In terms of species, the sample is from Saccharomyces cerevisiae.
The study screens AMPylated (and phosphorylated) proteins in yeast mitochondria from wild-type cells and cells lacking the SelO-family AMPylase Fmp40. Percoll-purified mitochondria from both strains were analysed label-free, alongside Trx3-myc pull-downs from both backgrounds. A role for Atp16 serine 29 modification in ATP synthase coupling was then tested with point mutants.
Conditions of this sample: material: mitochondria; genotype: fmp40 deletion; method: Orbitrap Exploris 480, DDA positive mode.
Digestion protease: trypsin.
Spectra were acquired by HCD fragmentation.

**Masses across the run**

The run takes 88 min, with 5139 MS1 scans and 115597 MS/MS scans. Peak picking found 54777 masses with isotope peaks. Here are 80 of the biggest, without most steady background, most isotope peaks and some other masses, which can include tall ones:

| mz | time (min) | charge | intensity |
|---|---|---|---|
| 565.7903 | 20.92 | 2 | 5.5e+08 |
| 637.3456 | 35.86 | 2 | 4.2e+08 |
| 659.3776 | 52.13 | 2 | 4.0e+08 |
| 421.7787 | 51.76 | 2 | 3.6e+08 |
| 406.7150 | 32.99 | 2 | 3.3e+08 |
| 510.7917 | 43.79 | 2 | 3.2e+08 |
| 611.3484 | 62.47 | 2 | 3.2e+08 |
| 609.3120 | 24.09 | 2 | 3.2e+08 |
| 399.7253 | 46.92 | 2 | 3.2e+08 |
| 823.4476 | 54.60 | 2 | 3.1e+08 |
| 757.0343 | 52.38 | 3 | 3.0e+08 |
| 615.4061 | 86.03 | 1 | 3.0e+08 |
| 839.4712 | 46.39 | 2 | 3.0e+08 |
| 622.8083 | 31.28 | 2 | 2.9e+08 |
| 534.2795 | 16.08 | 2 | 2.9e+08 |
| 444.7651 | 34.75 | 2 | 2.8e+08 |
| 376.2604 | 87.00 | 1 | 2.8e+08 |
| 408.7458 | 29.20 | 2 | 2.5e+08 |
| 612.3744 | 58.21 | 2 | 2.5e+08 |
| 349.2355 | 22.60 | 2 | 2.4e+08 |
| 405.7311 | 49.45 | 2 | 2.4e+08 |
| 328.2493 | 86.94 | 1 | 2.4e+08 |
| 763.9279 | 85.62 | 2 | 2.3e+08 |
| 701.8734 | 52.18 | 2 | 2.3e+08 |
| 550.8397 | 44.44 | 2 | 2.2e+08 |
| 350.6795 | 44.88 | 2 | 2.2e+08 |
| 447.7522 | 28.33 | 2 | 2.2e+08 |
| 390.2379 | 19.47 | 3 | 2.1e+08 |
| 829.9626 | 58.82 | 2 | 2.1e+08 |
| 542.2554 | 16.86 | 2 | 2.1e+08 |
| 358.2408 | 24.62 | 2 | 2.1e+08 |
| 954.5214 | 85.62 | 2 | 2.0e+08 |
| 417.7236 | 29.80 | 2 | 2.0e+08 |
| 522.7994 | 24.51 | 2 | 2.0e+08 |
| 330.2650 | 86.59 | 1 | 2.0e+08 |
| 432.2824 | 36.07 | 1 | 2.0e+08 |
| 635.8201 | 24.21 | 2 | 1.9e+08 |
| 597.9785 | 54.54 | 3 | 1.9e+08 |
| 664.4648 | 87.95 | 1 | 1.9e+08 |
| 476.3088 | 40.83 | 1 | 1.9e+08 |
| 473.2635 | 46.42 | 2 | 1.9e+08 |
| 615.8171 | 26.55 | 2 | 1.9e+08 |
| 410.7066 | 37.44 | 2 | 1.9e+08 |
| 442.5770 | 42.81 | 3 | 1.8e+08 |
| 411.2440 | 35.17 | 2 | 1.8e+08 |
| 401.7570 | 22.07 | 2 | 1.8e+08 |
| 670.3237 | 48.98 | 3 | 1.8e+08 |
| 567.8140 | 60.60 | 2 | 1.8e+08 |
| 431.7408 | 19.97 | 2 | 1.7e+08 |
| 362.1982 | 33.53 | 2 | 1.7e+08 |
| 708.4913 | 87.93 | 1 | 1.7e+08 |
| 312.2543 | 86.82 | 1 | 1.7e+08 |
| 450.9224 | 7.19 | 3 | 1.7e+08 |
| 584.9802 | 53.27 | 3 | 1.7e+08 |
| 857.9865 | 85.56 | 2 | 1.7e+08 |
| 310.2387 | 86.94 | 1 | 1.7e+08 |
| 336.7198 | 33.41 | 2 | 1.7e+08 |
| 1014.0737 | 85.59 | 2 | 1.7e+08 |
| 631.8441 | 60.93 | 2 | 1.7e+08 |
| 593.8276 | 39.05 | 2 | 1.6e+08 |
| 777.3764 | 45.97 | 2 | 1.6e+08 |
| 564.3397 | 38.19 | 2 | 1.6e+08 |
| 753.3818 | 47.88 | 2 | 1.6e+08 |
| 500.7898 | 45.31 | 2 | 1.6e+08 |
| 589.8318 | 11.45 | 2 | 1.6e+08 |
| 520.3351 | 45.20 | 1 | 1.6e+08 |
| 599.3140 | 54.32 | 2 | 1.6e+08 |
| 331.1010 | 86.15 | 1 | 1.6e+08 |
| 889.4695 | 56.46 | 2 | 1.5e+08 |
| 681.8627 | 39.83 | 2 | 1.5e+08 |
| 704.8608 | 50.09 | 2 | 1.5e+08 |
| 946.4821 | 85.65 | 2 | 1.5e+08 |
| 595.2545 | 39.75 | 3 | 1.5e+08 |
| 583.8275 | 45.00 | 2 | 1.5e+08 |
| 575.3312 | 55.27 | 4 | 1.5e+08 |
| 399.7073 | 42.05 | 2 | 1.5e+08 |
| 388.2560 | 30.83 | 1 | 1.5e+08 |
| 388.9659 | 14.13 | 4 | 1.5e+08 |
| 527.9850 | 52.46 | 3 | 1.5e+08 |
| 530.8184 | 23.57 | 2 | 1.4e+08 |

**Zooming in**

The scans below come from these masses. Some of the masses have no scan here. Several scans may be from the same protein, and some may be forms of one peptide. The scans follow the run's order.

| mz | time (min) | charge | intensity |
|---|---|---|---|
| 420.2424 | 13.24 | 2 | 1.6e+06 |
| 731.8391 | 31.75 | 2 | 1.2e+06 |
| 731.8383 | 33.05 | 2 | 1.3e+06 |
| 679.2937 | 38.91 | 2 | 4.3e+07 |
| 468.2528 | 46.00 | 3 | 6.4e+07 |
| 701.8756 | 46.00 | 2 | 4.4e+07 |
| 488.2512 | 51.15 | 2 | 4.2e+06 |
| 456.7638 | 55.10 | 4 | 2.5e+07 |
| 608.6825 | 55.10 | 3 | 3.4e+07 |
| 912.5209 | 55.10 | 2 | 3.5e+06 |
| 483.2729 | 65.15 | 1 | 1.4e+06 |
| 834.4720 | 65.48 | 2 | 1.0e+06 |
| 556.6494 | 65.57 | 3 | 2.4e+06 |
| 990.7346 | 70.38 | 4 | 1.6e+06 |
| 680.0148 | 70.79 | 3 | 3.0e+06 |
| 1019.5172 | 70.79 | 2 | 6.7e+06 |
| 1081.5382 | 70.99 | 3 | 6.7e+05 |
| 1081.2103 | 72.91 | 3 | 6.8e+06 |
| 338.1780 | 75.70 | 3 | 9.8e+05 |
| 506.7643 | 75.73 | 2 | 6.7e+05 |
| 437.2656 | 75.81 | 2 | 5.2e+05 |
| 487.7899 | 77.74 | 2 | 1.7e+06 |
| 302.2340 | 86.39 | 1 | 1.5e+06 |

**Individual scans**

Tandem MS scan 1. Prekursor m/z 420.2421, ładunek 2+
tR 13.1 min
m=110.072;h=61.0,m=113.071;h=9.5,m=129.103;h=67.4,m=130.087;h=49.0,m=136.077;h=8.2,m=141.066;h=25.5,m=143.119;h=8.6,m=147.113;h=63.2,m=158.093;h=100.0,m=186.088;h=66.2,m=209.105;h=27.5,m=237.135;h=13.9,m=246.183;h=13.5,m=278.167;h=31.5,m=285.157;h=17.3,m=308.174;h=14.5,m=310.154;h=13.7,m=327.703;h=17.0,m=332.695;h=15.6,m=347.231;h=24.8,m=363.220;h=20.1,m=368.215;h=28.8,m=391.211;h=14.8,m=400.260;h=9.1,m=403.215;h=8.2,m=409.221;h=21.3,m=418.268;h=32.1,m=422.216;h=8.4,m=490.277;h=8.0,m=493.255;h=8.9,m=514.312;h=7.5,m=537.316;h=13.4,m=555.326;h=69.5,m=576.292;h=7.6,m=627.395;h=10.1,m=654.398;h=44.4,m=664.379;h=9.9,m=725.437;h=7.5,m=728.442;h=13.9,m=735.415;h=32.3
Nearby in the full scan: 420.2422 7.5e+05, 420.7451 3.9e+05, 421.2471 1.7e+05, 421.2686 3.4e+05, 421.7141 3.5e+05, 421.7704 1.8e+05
Interpreted peaks: imm(H) at 110.07; y1-H2O at 129.10; y1-NH3 at 130.09; y1 at 147.11; a2 at 158.09; b2 at 186.09; int. HA at 209.11; int. VH at 237.14; y2 at 246.18; y5 2+ at 278.17; b3 at 285.16; int. AVH at 308.17; int. HAT at 310.15; y6 2+ at 327.70; y3 at 347.23; y7 2+ at 363.22; y4-H2O at 400.26; int. VHAT at 409.22; y4 at 418.27; b4 at 422.22; b5 at 493.26; y5-H2O at 537.32; y5 at 555.33; b6-H2O at 576.29; y6 at 654.40; y7 at 725.44
Leading candidate: NAVHATVK (secure, 99%)

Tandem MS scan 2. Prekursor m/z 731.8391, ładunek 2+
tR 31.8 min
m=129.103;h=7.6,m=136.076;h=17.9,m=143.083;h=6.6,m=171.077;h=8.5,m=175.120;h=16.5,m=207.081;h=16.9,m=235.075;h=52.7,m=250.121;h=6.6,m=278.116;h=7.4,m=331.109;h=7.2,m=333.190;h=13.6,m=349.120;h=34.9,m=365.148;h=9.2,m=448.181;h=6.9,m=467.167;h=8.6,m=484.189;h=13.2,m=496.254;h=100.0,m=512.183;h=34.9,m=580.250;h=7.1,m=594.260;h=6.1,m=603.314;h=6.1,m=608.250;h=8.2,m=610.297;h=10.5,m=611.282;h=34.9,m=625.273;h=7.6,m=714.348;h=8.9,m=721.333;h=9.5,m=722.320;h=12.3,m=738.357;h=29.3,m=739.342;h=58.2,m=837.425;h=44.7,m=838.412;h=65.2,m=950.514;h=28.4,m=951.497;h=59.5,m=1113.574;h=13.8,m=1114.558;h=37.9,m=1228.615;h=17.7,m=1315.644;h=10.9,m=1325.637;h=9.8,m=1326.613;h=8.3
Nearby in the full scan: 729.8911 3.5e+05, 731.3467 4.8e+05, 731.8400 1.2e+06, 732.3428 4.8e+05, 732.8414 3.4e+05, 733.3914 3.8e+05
Interpreted peaks: imm(Y) at 136.08; b2-CH4SO at 171.08; y1 at 175.12; a2 at 207.08; b2 at 235.08; int. NY-CO at 250.12; int. NY at 278.12; b3-H2O at 331.11; y3 at 333.19; b3 at 349.12; int. SNY at 365.15; a4 at 484.19; y4 at 496.25; b4 at 512.18; y5-NH3 at 594.26; b5-NH3 at 608.25; y5 at 611.28; b5 at 625.27; y6-H2O at 721.33; y6-NH3 at 722.32; y6 at 739.34; y7 at 838.41; y8 at 951.50; y9 at 1114.56; y10 at 1228.62; y11 at 1315.64
Leading candidate: M[Oxidation]SNYLVQN[Deamidated]YGTR (secure, 98%)

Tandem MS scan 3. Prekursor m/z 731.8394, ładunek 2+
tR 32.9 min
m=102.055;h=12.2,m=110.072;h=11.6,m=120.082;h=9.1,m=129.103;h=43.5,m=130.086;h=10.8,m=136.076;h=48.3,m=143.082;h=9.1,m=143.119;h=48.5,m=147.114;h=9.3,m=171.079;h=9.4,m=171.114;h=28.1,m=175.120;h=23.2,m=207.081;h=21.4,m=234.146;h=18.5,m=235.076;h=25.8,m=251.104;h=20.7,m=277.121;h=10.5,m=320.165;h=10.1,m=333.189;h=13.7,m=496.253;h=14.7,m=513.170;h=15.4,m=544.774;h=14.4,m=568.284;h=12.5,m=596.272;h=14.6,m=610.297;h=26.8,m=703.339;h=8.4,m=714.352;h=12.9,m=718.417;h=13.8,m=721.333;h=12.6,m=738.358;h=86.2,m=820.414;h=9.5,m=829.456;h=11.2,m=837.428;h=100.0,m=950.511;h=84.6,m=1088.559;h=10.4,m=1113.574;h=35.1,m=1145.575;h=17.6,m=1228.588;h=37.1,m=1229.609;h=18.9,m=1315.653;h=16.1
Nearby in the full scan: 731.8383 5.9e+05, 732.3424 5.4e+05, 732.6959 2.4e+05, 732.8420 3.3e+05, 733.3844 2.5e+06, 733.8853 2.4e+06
Same precursor as scan 2. A modification may sit on another residue here, which would move the fragments between the two sites. The peaks in common include that scan's b2, y1, y3, y4, y10 and y11.
Interpreted peaks: imm(Y) at 136.08; b2-CH4SO at 171.08; y1 at 175.12; a2 at 207.08; b2 at 235.08; y3 at 333.19; y4 at 496.25; b4 at 513.17; y5 at 610.30; y6-NH3 at 721.33; y6 at 738.36; y7 at 837.43; y8 at 950.51; y9 at 1113.57; y10 at 1228.59; y11 at 1315.65
Leading candidate: M[Oxidation]SN[Deamidated]YLVQNYGTR (secure, 99%)

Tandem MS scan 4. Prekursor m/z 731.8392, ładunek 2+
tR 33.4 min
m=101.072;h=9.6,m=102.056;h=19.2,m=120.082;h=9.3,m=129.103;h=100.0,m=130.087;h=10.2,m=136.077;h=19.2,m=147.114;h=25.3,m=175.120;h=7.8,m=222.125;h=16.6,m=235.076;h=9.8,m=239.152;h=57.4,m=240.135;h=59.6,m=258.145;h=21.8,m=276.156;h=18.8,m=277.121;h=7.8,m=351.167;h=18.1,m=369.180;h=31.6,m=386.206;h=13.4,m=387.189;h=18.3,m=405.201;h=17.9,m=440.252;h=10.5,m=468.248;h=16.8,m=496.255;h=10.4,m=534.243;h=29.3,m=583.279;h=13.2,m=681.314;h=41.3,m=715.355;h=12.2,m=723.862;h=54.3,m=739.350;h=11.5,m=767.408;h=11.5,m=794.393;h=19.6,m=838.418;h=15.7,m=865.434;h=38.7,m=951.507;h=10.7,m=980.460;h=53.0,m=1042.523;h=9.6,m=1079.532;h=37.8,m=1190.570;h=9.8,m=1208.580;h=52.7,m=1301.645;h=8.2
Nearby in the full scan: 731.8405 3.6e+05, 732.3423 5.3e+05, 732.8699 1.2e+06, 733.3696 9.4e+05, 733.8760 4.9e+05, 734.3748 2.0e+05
The same precursor as scan 2, but 2 min later. The peaks in common include scan 2's b2, y1, y4, y6, y7 and y8.
Interpreted peaks: imm(Q) at 101.07; imm(Y) at 136.08; y1 at 175.12; b2 at 235.08; y4 at 496.26; y6 at 739.35; y7 at 838.42; y8 at 951.51
Leading candidate: M[Oxidation]SNYLVQN[Deamidated]YGTR (favoured, 70%); M[Oxidation]SNYLVQ[Deamidated]NYGTR (outside chance, 5%)

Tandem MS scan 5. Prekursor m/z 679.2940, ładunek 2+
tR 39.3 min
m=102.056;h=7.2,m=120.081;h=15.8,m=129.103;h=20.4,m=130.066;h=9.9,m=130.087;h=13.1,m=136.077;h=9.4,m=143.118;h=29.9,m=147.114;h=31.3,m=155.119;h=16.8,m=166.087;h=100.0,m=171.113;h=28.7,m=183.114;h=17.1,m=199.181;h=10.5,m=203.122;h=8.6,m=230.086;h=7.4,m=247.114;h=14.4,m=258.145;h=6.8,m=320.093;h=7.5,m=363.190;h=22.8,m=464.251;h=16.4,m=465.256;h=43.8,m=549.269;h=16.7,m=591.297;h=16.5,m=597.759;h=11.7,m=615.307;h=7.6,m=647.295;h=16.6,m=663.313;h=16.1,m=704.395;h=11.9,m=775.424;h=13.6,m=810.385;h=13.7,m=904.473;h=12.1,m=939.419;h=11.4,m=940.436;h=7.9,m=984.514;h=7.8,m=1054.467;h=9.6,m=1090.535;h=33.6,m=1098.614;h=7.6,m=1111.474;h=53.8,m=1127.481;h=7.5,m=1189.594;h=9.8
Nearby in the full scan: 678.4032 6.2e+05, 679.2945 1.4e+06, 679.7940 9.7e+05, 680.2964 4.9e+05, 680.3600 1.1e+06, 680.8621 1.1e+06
Interpreted peaks: imm(E) at 102.06; imm(F) at 120.08; y1-H2O at 129.10; y1-NH3 at 130.09; y1 at 147.11; b2-CH4SO at 183.11; b2 at 247.11; y2-H2O at 258.15; int. M[Oxidation]GD at 320.09; y3 at 363.19; y4 at 549.27; parent-CH4SO 2+ at 647.30; y5 at 663.31; y6 at 810.39; y7 at 939.42; y8 at 1054.47; y9 at 1111.47
Leading candidate: VM[Oxidation]GDEFNWSEK (secure, 99%)

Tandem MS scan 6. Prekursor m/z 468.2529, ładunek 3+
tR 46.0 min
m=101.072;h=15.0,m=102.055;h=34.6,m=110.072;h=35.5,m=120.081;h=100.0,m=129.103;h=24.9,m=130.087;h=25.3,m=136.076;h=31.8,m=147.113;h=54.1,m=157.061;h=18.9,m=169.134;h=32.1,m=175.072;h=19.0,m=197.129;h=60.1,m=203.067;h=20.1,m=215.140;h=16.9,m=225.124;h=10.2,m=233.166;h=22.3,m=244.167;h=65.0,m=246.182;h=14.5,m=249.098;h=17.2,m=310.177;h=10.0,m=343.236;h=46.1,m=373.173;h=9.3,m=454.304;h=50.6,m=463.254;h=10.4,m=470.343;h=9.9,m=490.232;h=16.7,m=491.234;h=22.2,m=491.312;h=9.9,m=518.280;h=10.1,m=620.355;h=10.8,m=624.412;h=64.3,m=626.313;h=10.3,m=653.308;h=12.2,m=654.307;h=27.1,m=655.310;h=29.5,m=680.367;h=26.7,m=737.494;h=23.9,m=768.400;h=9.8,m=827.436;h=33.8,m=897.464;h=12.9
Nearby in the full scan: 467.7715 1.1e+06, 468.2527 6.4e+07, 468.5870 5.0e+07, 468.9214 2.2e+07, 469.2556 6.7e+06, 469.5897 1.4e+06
Interpreted peaks: imm(Q) at 101.07; a1 at 102.06; imm(H) at 110.07; imm(F) at 120.08; y1-H2O at 129.10; y1-NH3 at 130.09; imm(Y) at 136.08; y1 at 147.11; int. PV-CO at 169.13; int. PV at 197.13; a2 at 215.14; b2-H2O at 225.12; y2 at 246.18; y5 2+ at 310.18; y3 at 343.24; b4-H2O at 490.23; b4-NH3 at 491.23; b5-H2O at 653.31
Leading candidate: ELQHYIEFPVK (probable, 90%)

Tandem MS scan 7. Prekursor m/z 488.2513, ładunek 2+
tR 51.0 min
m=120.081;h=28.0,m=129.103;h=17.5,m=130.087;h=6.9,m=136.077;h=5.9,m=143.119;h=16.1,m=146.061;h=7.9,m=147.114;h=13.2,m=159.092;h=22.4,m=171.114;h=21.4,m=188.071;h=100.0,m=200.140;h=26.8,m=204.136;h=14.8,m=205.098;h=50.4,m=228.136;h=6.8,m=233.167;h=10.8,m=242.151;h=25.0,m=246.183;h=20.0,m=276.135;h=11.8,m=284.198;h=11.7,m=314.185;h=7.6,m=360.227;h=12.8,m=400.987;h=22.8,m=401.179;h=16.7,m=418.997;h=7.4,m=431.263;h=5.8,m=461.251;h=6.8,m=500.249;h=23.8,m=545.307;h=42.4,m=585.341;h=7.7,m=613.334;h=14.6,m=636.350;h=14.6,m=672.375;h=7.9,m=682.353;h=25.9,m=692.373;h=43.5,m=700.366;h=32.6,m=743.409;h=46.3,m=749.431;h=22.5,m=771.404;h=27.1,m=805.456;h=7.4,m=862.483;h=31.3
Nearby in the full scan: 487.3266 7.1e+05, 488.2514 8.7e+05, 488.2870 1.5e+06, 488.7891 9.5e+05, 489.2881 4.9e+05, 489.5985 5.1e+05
Interpreted peaks: imm(W) at 159.09; y1 at 205.10; y2 at 276.14; b3 at 401.18; b4 at 500.25; a5 at 585.34; b5 at 613.33; a6 at 672.38; b6-H2O at 682.35; b6 at 700.37; a7 at 743.41; b7 at 771.40
Leading candidate: REDVLSAW (secure, 99%)

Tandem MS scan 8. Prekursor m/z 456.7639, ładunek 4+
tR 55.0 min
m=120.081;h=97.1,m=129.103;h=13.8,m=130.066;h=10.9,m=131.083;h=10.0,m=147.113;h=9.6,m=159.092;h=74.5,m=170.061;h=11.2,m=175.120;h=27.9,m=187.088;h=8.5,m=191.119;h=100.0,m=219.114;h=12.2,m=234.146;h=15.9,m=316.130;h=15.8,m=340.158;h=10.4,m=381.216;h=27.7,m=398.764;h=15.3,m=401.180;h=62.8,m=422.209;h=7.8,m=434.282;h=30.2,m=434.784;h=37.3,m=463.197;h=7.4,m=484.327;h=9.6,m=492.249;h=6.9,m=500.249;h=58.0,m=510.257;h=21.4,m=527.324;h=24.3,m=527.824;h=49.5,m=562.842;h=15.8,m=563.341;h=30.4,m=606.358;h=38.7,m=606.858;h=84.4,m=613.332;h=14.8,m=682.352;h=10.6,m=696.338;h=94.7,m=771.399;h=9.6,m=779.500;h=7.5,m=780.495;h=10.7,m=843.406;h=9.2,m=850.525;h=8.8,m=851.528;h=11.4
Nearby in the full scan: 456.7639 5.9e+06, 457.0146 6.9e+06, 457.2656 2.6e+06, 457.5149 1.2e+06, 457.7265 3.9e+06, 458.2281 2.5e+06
Relative to scan 7, this peptide measures about 848.54 Da heavier. Recurring here: that scan's b3, b4, b5 and b7.
Interpreted peaks: imm(W) at 159.09; y1 at 175.12; y7 2+ at 398.76; b3 at 401.18; y8 2+ at 434.28; y4 at 484.33; b4 at 500.25; y9 2+ at 527.32; y10 2+ at 562.84; y11 2+ at 606.36; b5 at 613.33; b6-H2O at 682.35; b7 at 771.40; y7-NH3 at 779.50; y8-NH3 at 850.53
Leading candidate: REDVLSAWAGVRPLVR (secure, 99%)
Looks chimeric with: AFWEFSK, 2+, precursor 457.73. Ions: y1 at 147.11; b2 at 219.11; y2 at 234.15; y3 at 381.22; y4 at 510.26; y5 at 696.34; y6 at 843.41

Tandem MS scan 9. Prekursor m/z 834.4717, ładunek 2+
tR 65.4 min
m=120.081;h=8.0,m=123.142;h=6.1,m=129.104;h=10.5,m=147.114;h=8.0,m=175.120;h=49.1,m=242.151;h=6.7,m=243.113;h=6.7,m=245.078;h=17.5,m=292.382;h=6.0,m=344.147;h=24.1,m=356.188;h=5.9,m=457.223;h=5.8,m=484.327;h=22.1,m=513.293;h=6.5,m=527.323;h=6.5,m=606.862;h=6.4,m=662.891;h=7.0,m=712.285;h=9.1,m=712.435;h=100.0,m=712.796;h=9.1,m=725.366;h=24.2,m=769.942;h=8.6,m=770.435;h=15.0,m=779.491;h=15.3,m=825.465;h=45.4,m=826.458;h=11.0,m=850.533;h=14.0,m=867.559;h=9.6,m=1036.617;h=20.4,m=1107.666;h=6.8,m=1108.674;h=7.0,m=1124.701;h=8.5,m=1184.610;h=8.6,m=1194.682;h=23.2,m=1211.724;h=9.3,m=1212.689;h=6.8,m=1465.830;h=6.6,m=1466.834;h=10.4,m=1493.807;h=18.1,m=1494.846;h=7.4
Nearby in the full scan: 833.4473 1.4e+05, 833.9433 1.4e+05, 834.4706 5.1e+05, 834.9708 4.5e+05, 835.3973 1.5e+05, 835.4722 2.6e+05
Against scan 8, the neutral mass is about 156.10 Da lighter. The peaks in common include scan 8's y1, y4 and y9 2+. Shifted by that mass: that scan's b3 to 245.08 (b2 here), b4 to 344.15 (b3 here), b5 to 457.22 (b4 here).
Interpreted peaks: y1 at 175.12; b2 at 245.08; b3 at 344.15; b4 at 457.22; y4 at 484.33; y9 2+ at 527.32; y12 2+ at 662.89; y13 2+ at 712.44; y14 2+ at 769.94; y7-NH3 at 779.49; parent-H2O 2+ at 825.47; y8-NH3 at 850.53; y8 at 867.56; y9-NH3 at 1036.62; y10-NH3 at 1107.67; y10-NH3 iso1 at 1108.67; b11 at 1184.61; y11-NH3 at 1194.68; y11 at 1211.72; a14 at 1465.83; a14 iso1 at 1466.83; b14 at 1493.81
Leading candidate: EDVLSAWAGVRPLVR (secure, 99%)

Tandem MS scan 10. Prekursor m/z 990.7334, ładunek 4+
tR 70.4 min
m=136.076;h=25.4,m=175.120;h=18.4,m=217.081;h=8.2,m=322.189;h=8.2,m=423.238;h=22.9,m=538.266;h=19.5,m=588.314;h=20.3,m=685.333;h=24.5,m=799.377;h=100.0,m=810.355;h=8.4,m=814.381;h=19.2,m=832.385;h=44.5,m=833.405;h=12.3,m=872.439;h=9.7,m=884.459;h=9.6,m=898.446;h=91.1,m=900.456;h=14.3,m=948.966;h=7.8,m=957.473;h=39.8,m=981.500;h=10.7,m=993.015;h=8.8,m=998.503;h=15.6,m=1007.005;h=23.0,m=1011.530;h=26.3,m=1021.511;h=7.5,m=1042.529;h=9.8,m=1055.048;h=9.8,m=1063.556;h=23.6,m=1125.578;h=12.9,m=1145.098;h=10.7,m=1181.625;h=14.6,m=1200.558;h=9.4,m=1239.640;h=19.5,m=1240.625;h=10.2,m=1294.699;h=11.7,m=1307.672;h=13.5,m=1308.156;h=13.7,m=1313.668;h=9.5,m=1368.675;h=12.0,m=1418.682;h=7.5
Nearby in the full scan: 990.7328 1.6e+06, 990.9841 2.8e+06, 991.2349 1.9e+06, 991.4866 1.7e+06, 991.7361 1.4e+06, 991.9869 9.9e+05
Interpreted peaks: imm(Y) at 136.08; y1 at 175.12; b2 at 217.08; y2 at 322.19; y3 at 423.24; y4 at 538.27; y5 at 685.33; y6 at 799.38; b7-H2O at 814.38; b7 at 832.39; y7 at 898.45; b16 2+ at 900.46; b17-NH3 2+ at 948.97; b17 2+ at 957.47; b18-NH3 2+ at 998.50; b18 2+ at 1007.01; y8 at 1011.53; b27 3+ at 1021.51; b9 at 1042.53; b19-NH3 2+ at 1055.05; b19 2+ at 1063.56; y9 at 1125.58; b12 at 1313.67; y11 at 1368.68
Leading candidate: ESMENKLPLSLADKENNVIYSSEENNLVNFDTFR (secure, 99%)

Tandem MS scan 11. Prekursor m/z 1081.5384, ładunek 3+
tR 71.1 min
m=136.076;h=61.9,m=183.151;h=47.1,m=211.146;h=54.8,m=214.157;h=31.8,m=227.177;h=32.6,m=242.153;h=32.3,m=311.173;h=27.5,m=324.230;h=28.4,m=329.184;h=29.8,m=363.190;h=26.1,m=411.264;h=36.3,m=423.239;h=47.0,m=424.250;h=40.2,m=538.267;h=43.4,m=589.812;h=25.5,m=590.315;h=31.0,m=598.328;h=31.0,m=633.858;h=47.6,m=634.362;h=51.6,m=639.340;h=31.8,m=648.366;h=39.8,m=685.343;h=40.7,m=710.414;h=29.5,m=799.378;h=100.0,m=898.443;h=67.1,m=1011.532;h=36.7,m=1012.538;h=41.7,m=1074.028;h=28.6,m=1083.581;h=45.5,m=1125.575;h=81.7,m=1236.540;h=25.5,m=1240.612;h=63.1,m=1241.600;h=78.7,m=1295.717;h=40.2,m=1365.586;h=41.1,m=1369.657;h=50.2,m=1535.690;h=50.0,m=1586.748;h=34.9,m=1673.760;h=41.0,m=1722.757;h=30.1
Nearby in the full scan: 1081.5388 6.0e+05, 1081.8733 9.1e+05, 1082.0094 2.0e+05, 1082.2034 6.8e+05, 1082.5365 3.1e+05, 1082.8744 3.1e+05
Against scan 10, the neutral mass is about 717.31 Da lighter. Recurring here: scan 10's y3, y4, y5, y6, y7, y8 and y9.
Interpreted peaks: imm(Y) at 136.08; a2 at 183.15; b2 at 211.15; b3 at 324.23; b4 at 411.26; y3 at 423.24; y4 at 538.27; b11-NH3 2+ at 589.81; b11-NH3 2+ iso1 at 590.32; b11 2+ at 598.33; b12-NH3 2+ at 639.34; y5 at 685.34; b7 at 710.41; y6 at 799.38; y7 at 898.44; y8 at 1011.53; y8 iso1 at 1012.54; y9 at 1125.58; y10 at 1240.61; y11 at 1369.66
Leading candidate: LPLSLADKENNVIYSSEEN[Deamidated]NLVNFDTFR (probable, 90%); LPLSLADKENNVIYSSEENN[Deamidated]LVNFDTFR (outside chance, 10%)

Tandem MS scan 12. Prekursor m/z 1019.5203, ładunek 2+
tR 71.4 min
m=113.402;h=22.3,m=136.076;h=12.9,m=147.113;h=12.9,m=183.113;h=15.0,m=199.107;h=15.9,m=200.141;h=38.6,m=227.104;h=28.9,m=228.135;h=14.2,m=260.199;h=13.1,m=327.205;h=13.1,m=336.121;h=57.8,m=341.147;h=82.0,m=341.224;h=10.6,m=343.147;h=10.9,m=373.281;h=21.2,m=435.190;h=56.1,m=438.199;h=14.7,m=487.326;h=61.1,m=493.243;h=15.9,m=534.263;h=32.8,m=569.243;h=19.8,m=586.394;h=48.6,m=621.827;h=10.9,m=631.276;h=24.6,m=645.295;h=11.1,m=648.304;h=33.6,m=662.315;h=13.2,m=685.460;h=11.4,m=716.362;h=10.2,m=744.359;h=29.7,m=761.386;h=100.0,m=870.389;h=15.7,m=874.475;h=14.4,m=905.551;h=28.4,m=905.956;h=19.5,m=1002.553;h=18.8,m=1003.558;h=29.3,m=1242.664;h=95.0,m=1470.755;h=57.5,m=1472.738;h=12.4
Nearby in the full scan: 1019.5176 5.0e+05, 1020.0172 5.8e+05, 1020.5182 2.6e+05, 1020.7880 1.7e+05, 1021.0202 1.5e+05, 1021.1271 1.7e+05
Interpreted peaks: y1 at 147.11; a2 at 200.14; b2 at 228.14; y2 at 260.20; int. PEN at 341.15; int. NPM at 343.15; y3 at 373.28; int. PENP at 438.20; int. PENPM at 569.24; y11 2+ at 621.83; b6-NH3 at 648.30; y16 2+ at 905.96; y11 at 1242.66; y13 at 1470.76
Leading candidate: QVPENPMPTEADIQDILK (probable, 90%)

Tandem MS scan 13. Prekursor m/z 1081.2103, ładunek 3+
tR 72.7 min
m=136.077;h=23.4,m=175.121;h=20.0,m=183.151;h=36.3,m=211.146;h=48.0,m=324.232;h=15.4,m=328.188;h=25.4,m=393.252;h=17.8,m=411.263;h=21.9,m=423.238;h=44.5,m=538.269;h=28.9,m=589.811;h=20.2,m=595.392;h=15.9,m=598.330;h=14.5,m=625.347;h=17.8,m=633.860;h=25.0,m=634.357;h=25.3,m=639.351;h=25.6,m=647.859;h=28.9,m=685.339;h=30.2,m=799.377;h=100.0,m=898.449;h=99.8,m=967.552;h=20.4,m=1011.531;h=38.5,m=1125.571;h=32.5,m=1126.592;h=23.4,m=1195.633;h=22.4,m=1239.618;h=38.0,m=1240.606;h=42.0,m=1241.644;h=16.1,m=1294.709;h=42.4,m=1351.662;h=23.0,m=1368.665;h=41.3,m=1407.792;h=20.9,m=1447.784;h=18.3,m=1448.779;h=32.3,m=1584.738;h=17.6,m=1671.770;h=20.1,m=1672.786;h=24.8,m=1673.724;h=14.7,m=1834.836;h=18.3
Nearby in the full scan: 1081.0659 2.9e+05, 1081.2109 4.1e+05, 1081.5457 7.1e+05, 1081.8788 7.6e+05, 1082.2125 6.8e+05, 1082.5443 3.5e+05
Compared with scan 11, the neutral mass is about 0.98 Da lighter. Recurring here: that scan's b11 2+, y3, y4, y5, y6, y7, y8 and y9. Moved by the same mass: scan 11's y10 to 1239.62, y11 to 1368.67.
Interpreted peaks: imm(Y) at 136.08; y1 at 175.12; a2 at 183.15; b2 at 211.15; b3 at 324.23; b4-H2O at 393.25; b4 at 411.26; y3 at 423.24; y4 at 538.27; b11-NH3 2+ at 589.81; b6 at 595.39; b11 2+ at 598.33; b12-NH3 2+ at 639.35; b12 2+ at 647.86; y5 at 685.34; y6 at 799.38; y7 at 898.45; b9 at 967.55; y8 at 1011.53; y9 at 1125.57; b11 at 1195.63; y10 at 1239.62; b12 at 1294.71; y11 at 1368.67; b13 at 1407.79; y13 at 1584.74; y14 at 1671.77; y14 iso1 at 1672.79; y15 at 1834.84
Leading candidate: LPLSLADKENNVIYSSEENNLVNFDTFR (secure, 99%)

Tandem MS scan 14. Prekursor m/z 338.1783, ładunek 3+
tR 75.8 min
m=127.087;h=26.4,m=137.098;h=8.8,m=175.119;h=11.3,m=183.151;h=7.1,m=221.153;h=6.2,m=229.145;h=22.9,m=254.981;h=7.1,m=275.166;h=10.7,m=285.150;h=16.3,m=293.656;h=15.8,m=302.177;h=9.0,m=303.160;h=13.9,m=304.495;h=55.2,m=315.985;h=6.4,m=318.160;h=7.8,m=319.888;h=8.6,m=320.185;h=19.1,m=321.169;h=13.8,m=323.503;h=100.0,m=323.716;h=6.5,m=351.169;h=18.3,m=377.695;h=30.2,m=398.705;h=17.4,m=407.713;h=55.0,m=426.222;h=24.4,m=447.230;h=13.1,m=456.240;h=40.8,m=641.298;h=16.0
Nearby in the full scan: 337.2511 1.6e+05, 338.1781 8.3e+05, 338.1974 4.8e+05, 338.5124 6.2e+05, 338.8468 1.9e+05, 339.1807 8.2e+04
Interpreted peaks: y1 at 175.12; y7 3+ at 304.50; y5 2+ at 351.17; y6-H2O 2+ at 398.71; y6 2+ at 407.71; y7-H2O 2+ at 447.23; y7 2+ at 456.24
Leading candidate: TPLDFLLR plus a calcium ion in place of two protons (+37.947 Da), site not determined (probable, 90%)

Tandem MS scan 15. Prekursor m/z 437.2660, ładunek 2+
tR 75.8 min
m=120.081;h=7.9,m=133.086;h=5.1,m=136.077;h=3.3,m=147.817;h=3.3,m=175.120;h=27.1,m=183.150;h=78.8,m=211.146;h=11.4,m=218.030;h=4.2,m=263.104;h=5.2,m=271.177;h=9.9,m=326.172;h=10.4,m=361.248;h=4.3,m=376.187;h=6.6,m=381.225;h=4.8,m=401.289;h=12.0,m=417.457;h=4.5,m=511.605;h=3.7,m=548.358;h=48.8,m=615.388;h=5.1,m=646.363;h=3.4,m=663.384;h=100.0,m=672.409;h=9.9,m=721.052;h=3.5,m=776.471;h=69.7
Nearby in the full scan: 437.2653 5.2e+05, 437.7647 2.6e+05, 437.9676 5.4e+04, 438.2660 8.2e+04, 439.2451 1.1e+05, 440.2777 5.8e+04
Interpreted peaks: imm(F) at 120.08; y1 at 175.12; a2 at 183.15; b2 at 211.15; int. DF at 263.10; y2-NH3 at 271.18; b3 at 326.17; int. LDF at 376.19; y3 at 401.29; y4 at 548.36; y5-NH3 at 646.36; y5 at 663.38; y6 at 776.47
Leading candidate: PLDFLLR (secure, 99%)

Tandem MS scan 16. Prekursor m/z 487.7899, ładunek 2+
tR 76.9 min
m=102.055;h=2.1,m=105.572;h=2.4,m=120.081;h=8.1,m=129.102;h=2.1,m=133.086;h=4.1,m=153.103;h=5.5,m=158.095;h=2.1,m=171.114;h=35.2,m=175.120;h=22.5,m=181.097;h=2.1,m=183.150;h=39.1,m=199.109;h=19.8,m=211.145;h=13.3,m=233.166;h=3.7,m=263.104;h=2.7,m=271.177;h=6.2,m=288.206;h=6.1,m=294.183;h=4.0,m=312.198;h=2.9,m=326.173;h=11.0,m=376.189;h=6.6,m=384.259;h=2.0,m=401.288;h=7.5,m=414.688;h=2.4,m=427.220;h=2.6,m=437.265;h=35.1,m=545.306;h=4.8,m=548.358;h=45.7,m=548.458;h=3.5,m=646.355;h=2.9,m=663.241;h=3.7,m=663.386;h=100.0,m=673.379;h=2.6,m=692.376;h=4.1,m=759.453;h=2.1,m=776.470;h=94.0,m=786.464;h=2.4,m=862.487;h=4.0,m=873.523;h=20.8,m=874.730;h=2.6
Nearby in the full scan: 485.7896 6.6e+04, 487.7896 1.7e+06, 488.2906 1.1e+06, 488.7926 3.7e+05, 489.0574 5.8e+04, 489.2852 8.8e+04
Compared with scan 15, the neutral mass is about 101.05 Da heavier. Shared peaks include scan 15's y1, y3, y4, y5 and y6. Shifted by that mass: scan 15's b3 to 427.22 (b4 here).
Interpreted peaks: imm(F) at 120.08; y1-NH3 at 158.10; a2 at 171.11; y1 at 175.12; b2-H2O at 181.10; int. PL-CO at 183.15; b2 at 199.11; int. PL at 211.15; int. DF at 263.10; y2-NH3 at 271.18; y2 at 288.21; b3-H2O at 294.18; int. PLD at 326.17; int. LDF at 376.19; y3-NH3 at 384.26; y3 at 401.29; b4 at 427.22; y7 2+ at 437.27; y4 at 548.36; y5-NH3 at 646.36; y5 at 663.39; y6 at 776.47; y7 at 873.52
Leading candidate: TPLDFLLR (secure, 99%)

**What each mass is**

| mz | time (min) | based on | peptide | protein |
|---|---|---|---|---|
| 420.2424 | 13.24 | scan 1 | NAVHATVK | GUT2 |
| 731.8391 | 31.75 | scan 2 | M[Oxidation]SNYLVQN[Deamidated]YGTR | GUT2 |
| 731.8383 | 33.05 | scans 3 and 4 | M[Oxidation]SN[Deamidated]YLVQNYGTR | GUT2 |
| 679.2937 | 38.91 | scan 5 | VM[Oxidation]GDEFNWSEK | GUT2 |
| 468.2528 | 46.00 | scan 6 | ELQHYIEFPVK | GUT2 |
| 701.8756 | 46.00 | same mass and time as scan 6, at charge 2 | ELQHYIEFPVK | GUT2 |
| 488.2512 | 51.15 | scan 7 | REDVLSAW | GUT2 |
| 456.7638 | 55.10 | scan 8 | REDVLSAWAGVRPLVR | GUT2 |
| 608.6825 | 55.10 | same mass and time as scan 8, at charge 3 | REDVLSAWAGVRPLVR | GUT2 |
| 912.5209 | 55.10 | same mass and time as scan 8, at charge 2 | REDVLSAWAGVRPLVR | GUT2 |
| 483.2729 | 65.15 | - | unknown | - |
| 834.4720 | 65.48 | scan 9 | EDVLSAWAGVRPLVR | GUT2 |
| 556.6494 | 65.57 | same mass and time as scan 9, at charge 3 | EDVLSAWAGVRPLVR | GUT2 |
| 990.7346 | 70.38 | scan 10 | ESMENKLPLSLADKENNVIYSSEENNLVNFDTFR | GUT2 |
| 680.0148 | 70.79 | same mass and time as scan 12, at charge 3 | QVPENPMPTEADIQDILK | GUT2 |
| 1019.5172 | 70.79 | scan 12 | QVPENPMPTEADIQDILK | GUT2 |
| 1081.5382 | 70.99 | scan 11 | LPLSLADKENNVIYSSEEN[Deamidated]NLVNFDTFR (site uncertain) | GUT2 |
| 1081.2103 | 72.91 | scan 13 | LPLSLADKENNVIYSSEENNLVNFDTFR | GUT2 |
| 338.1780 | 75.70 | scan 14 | TPLDFLLR plus a calcium ion in place of two protons (+37.947 Da), site not determined | GUT2 |
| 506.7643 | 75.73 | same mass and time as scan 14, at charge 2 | TPLDFLLR, carrying a calcium ion in place of two protons (+37.947 Da) at an undetermined site | GUT2 |
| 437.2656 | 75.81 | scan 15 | PLDFLLR | GUT2 (or a close relative) |
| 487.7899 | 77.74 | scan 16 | TPLDFLLR | GUT2 |
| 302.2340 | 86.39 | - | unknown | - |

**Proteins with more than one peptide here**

- Scans 1, 2, 3, 5, 6, 7, 8, 9, 10, 11, 12, 13, 14, 15 and 16: 12 peptides of Glycerol-3-phosphate dehydrogenase, mitochondrial (GUT2, P32191). These scans cover residues 379-423, 519-530, 540-573, 592-599 and 613-631 of its 649 residues. 1 of the peptides could also come from a close relative. Scan 4 may belong here too.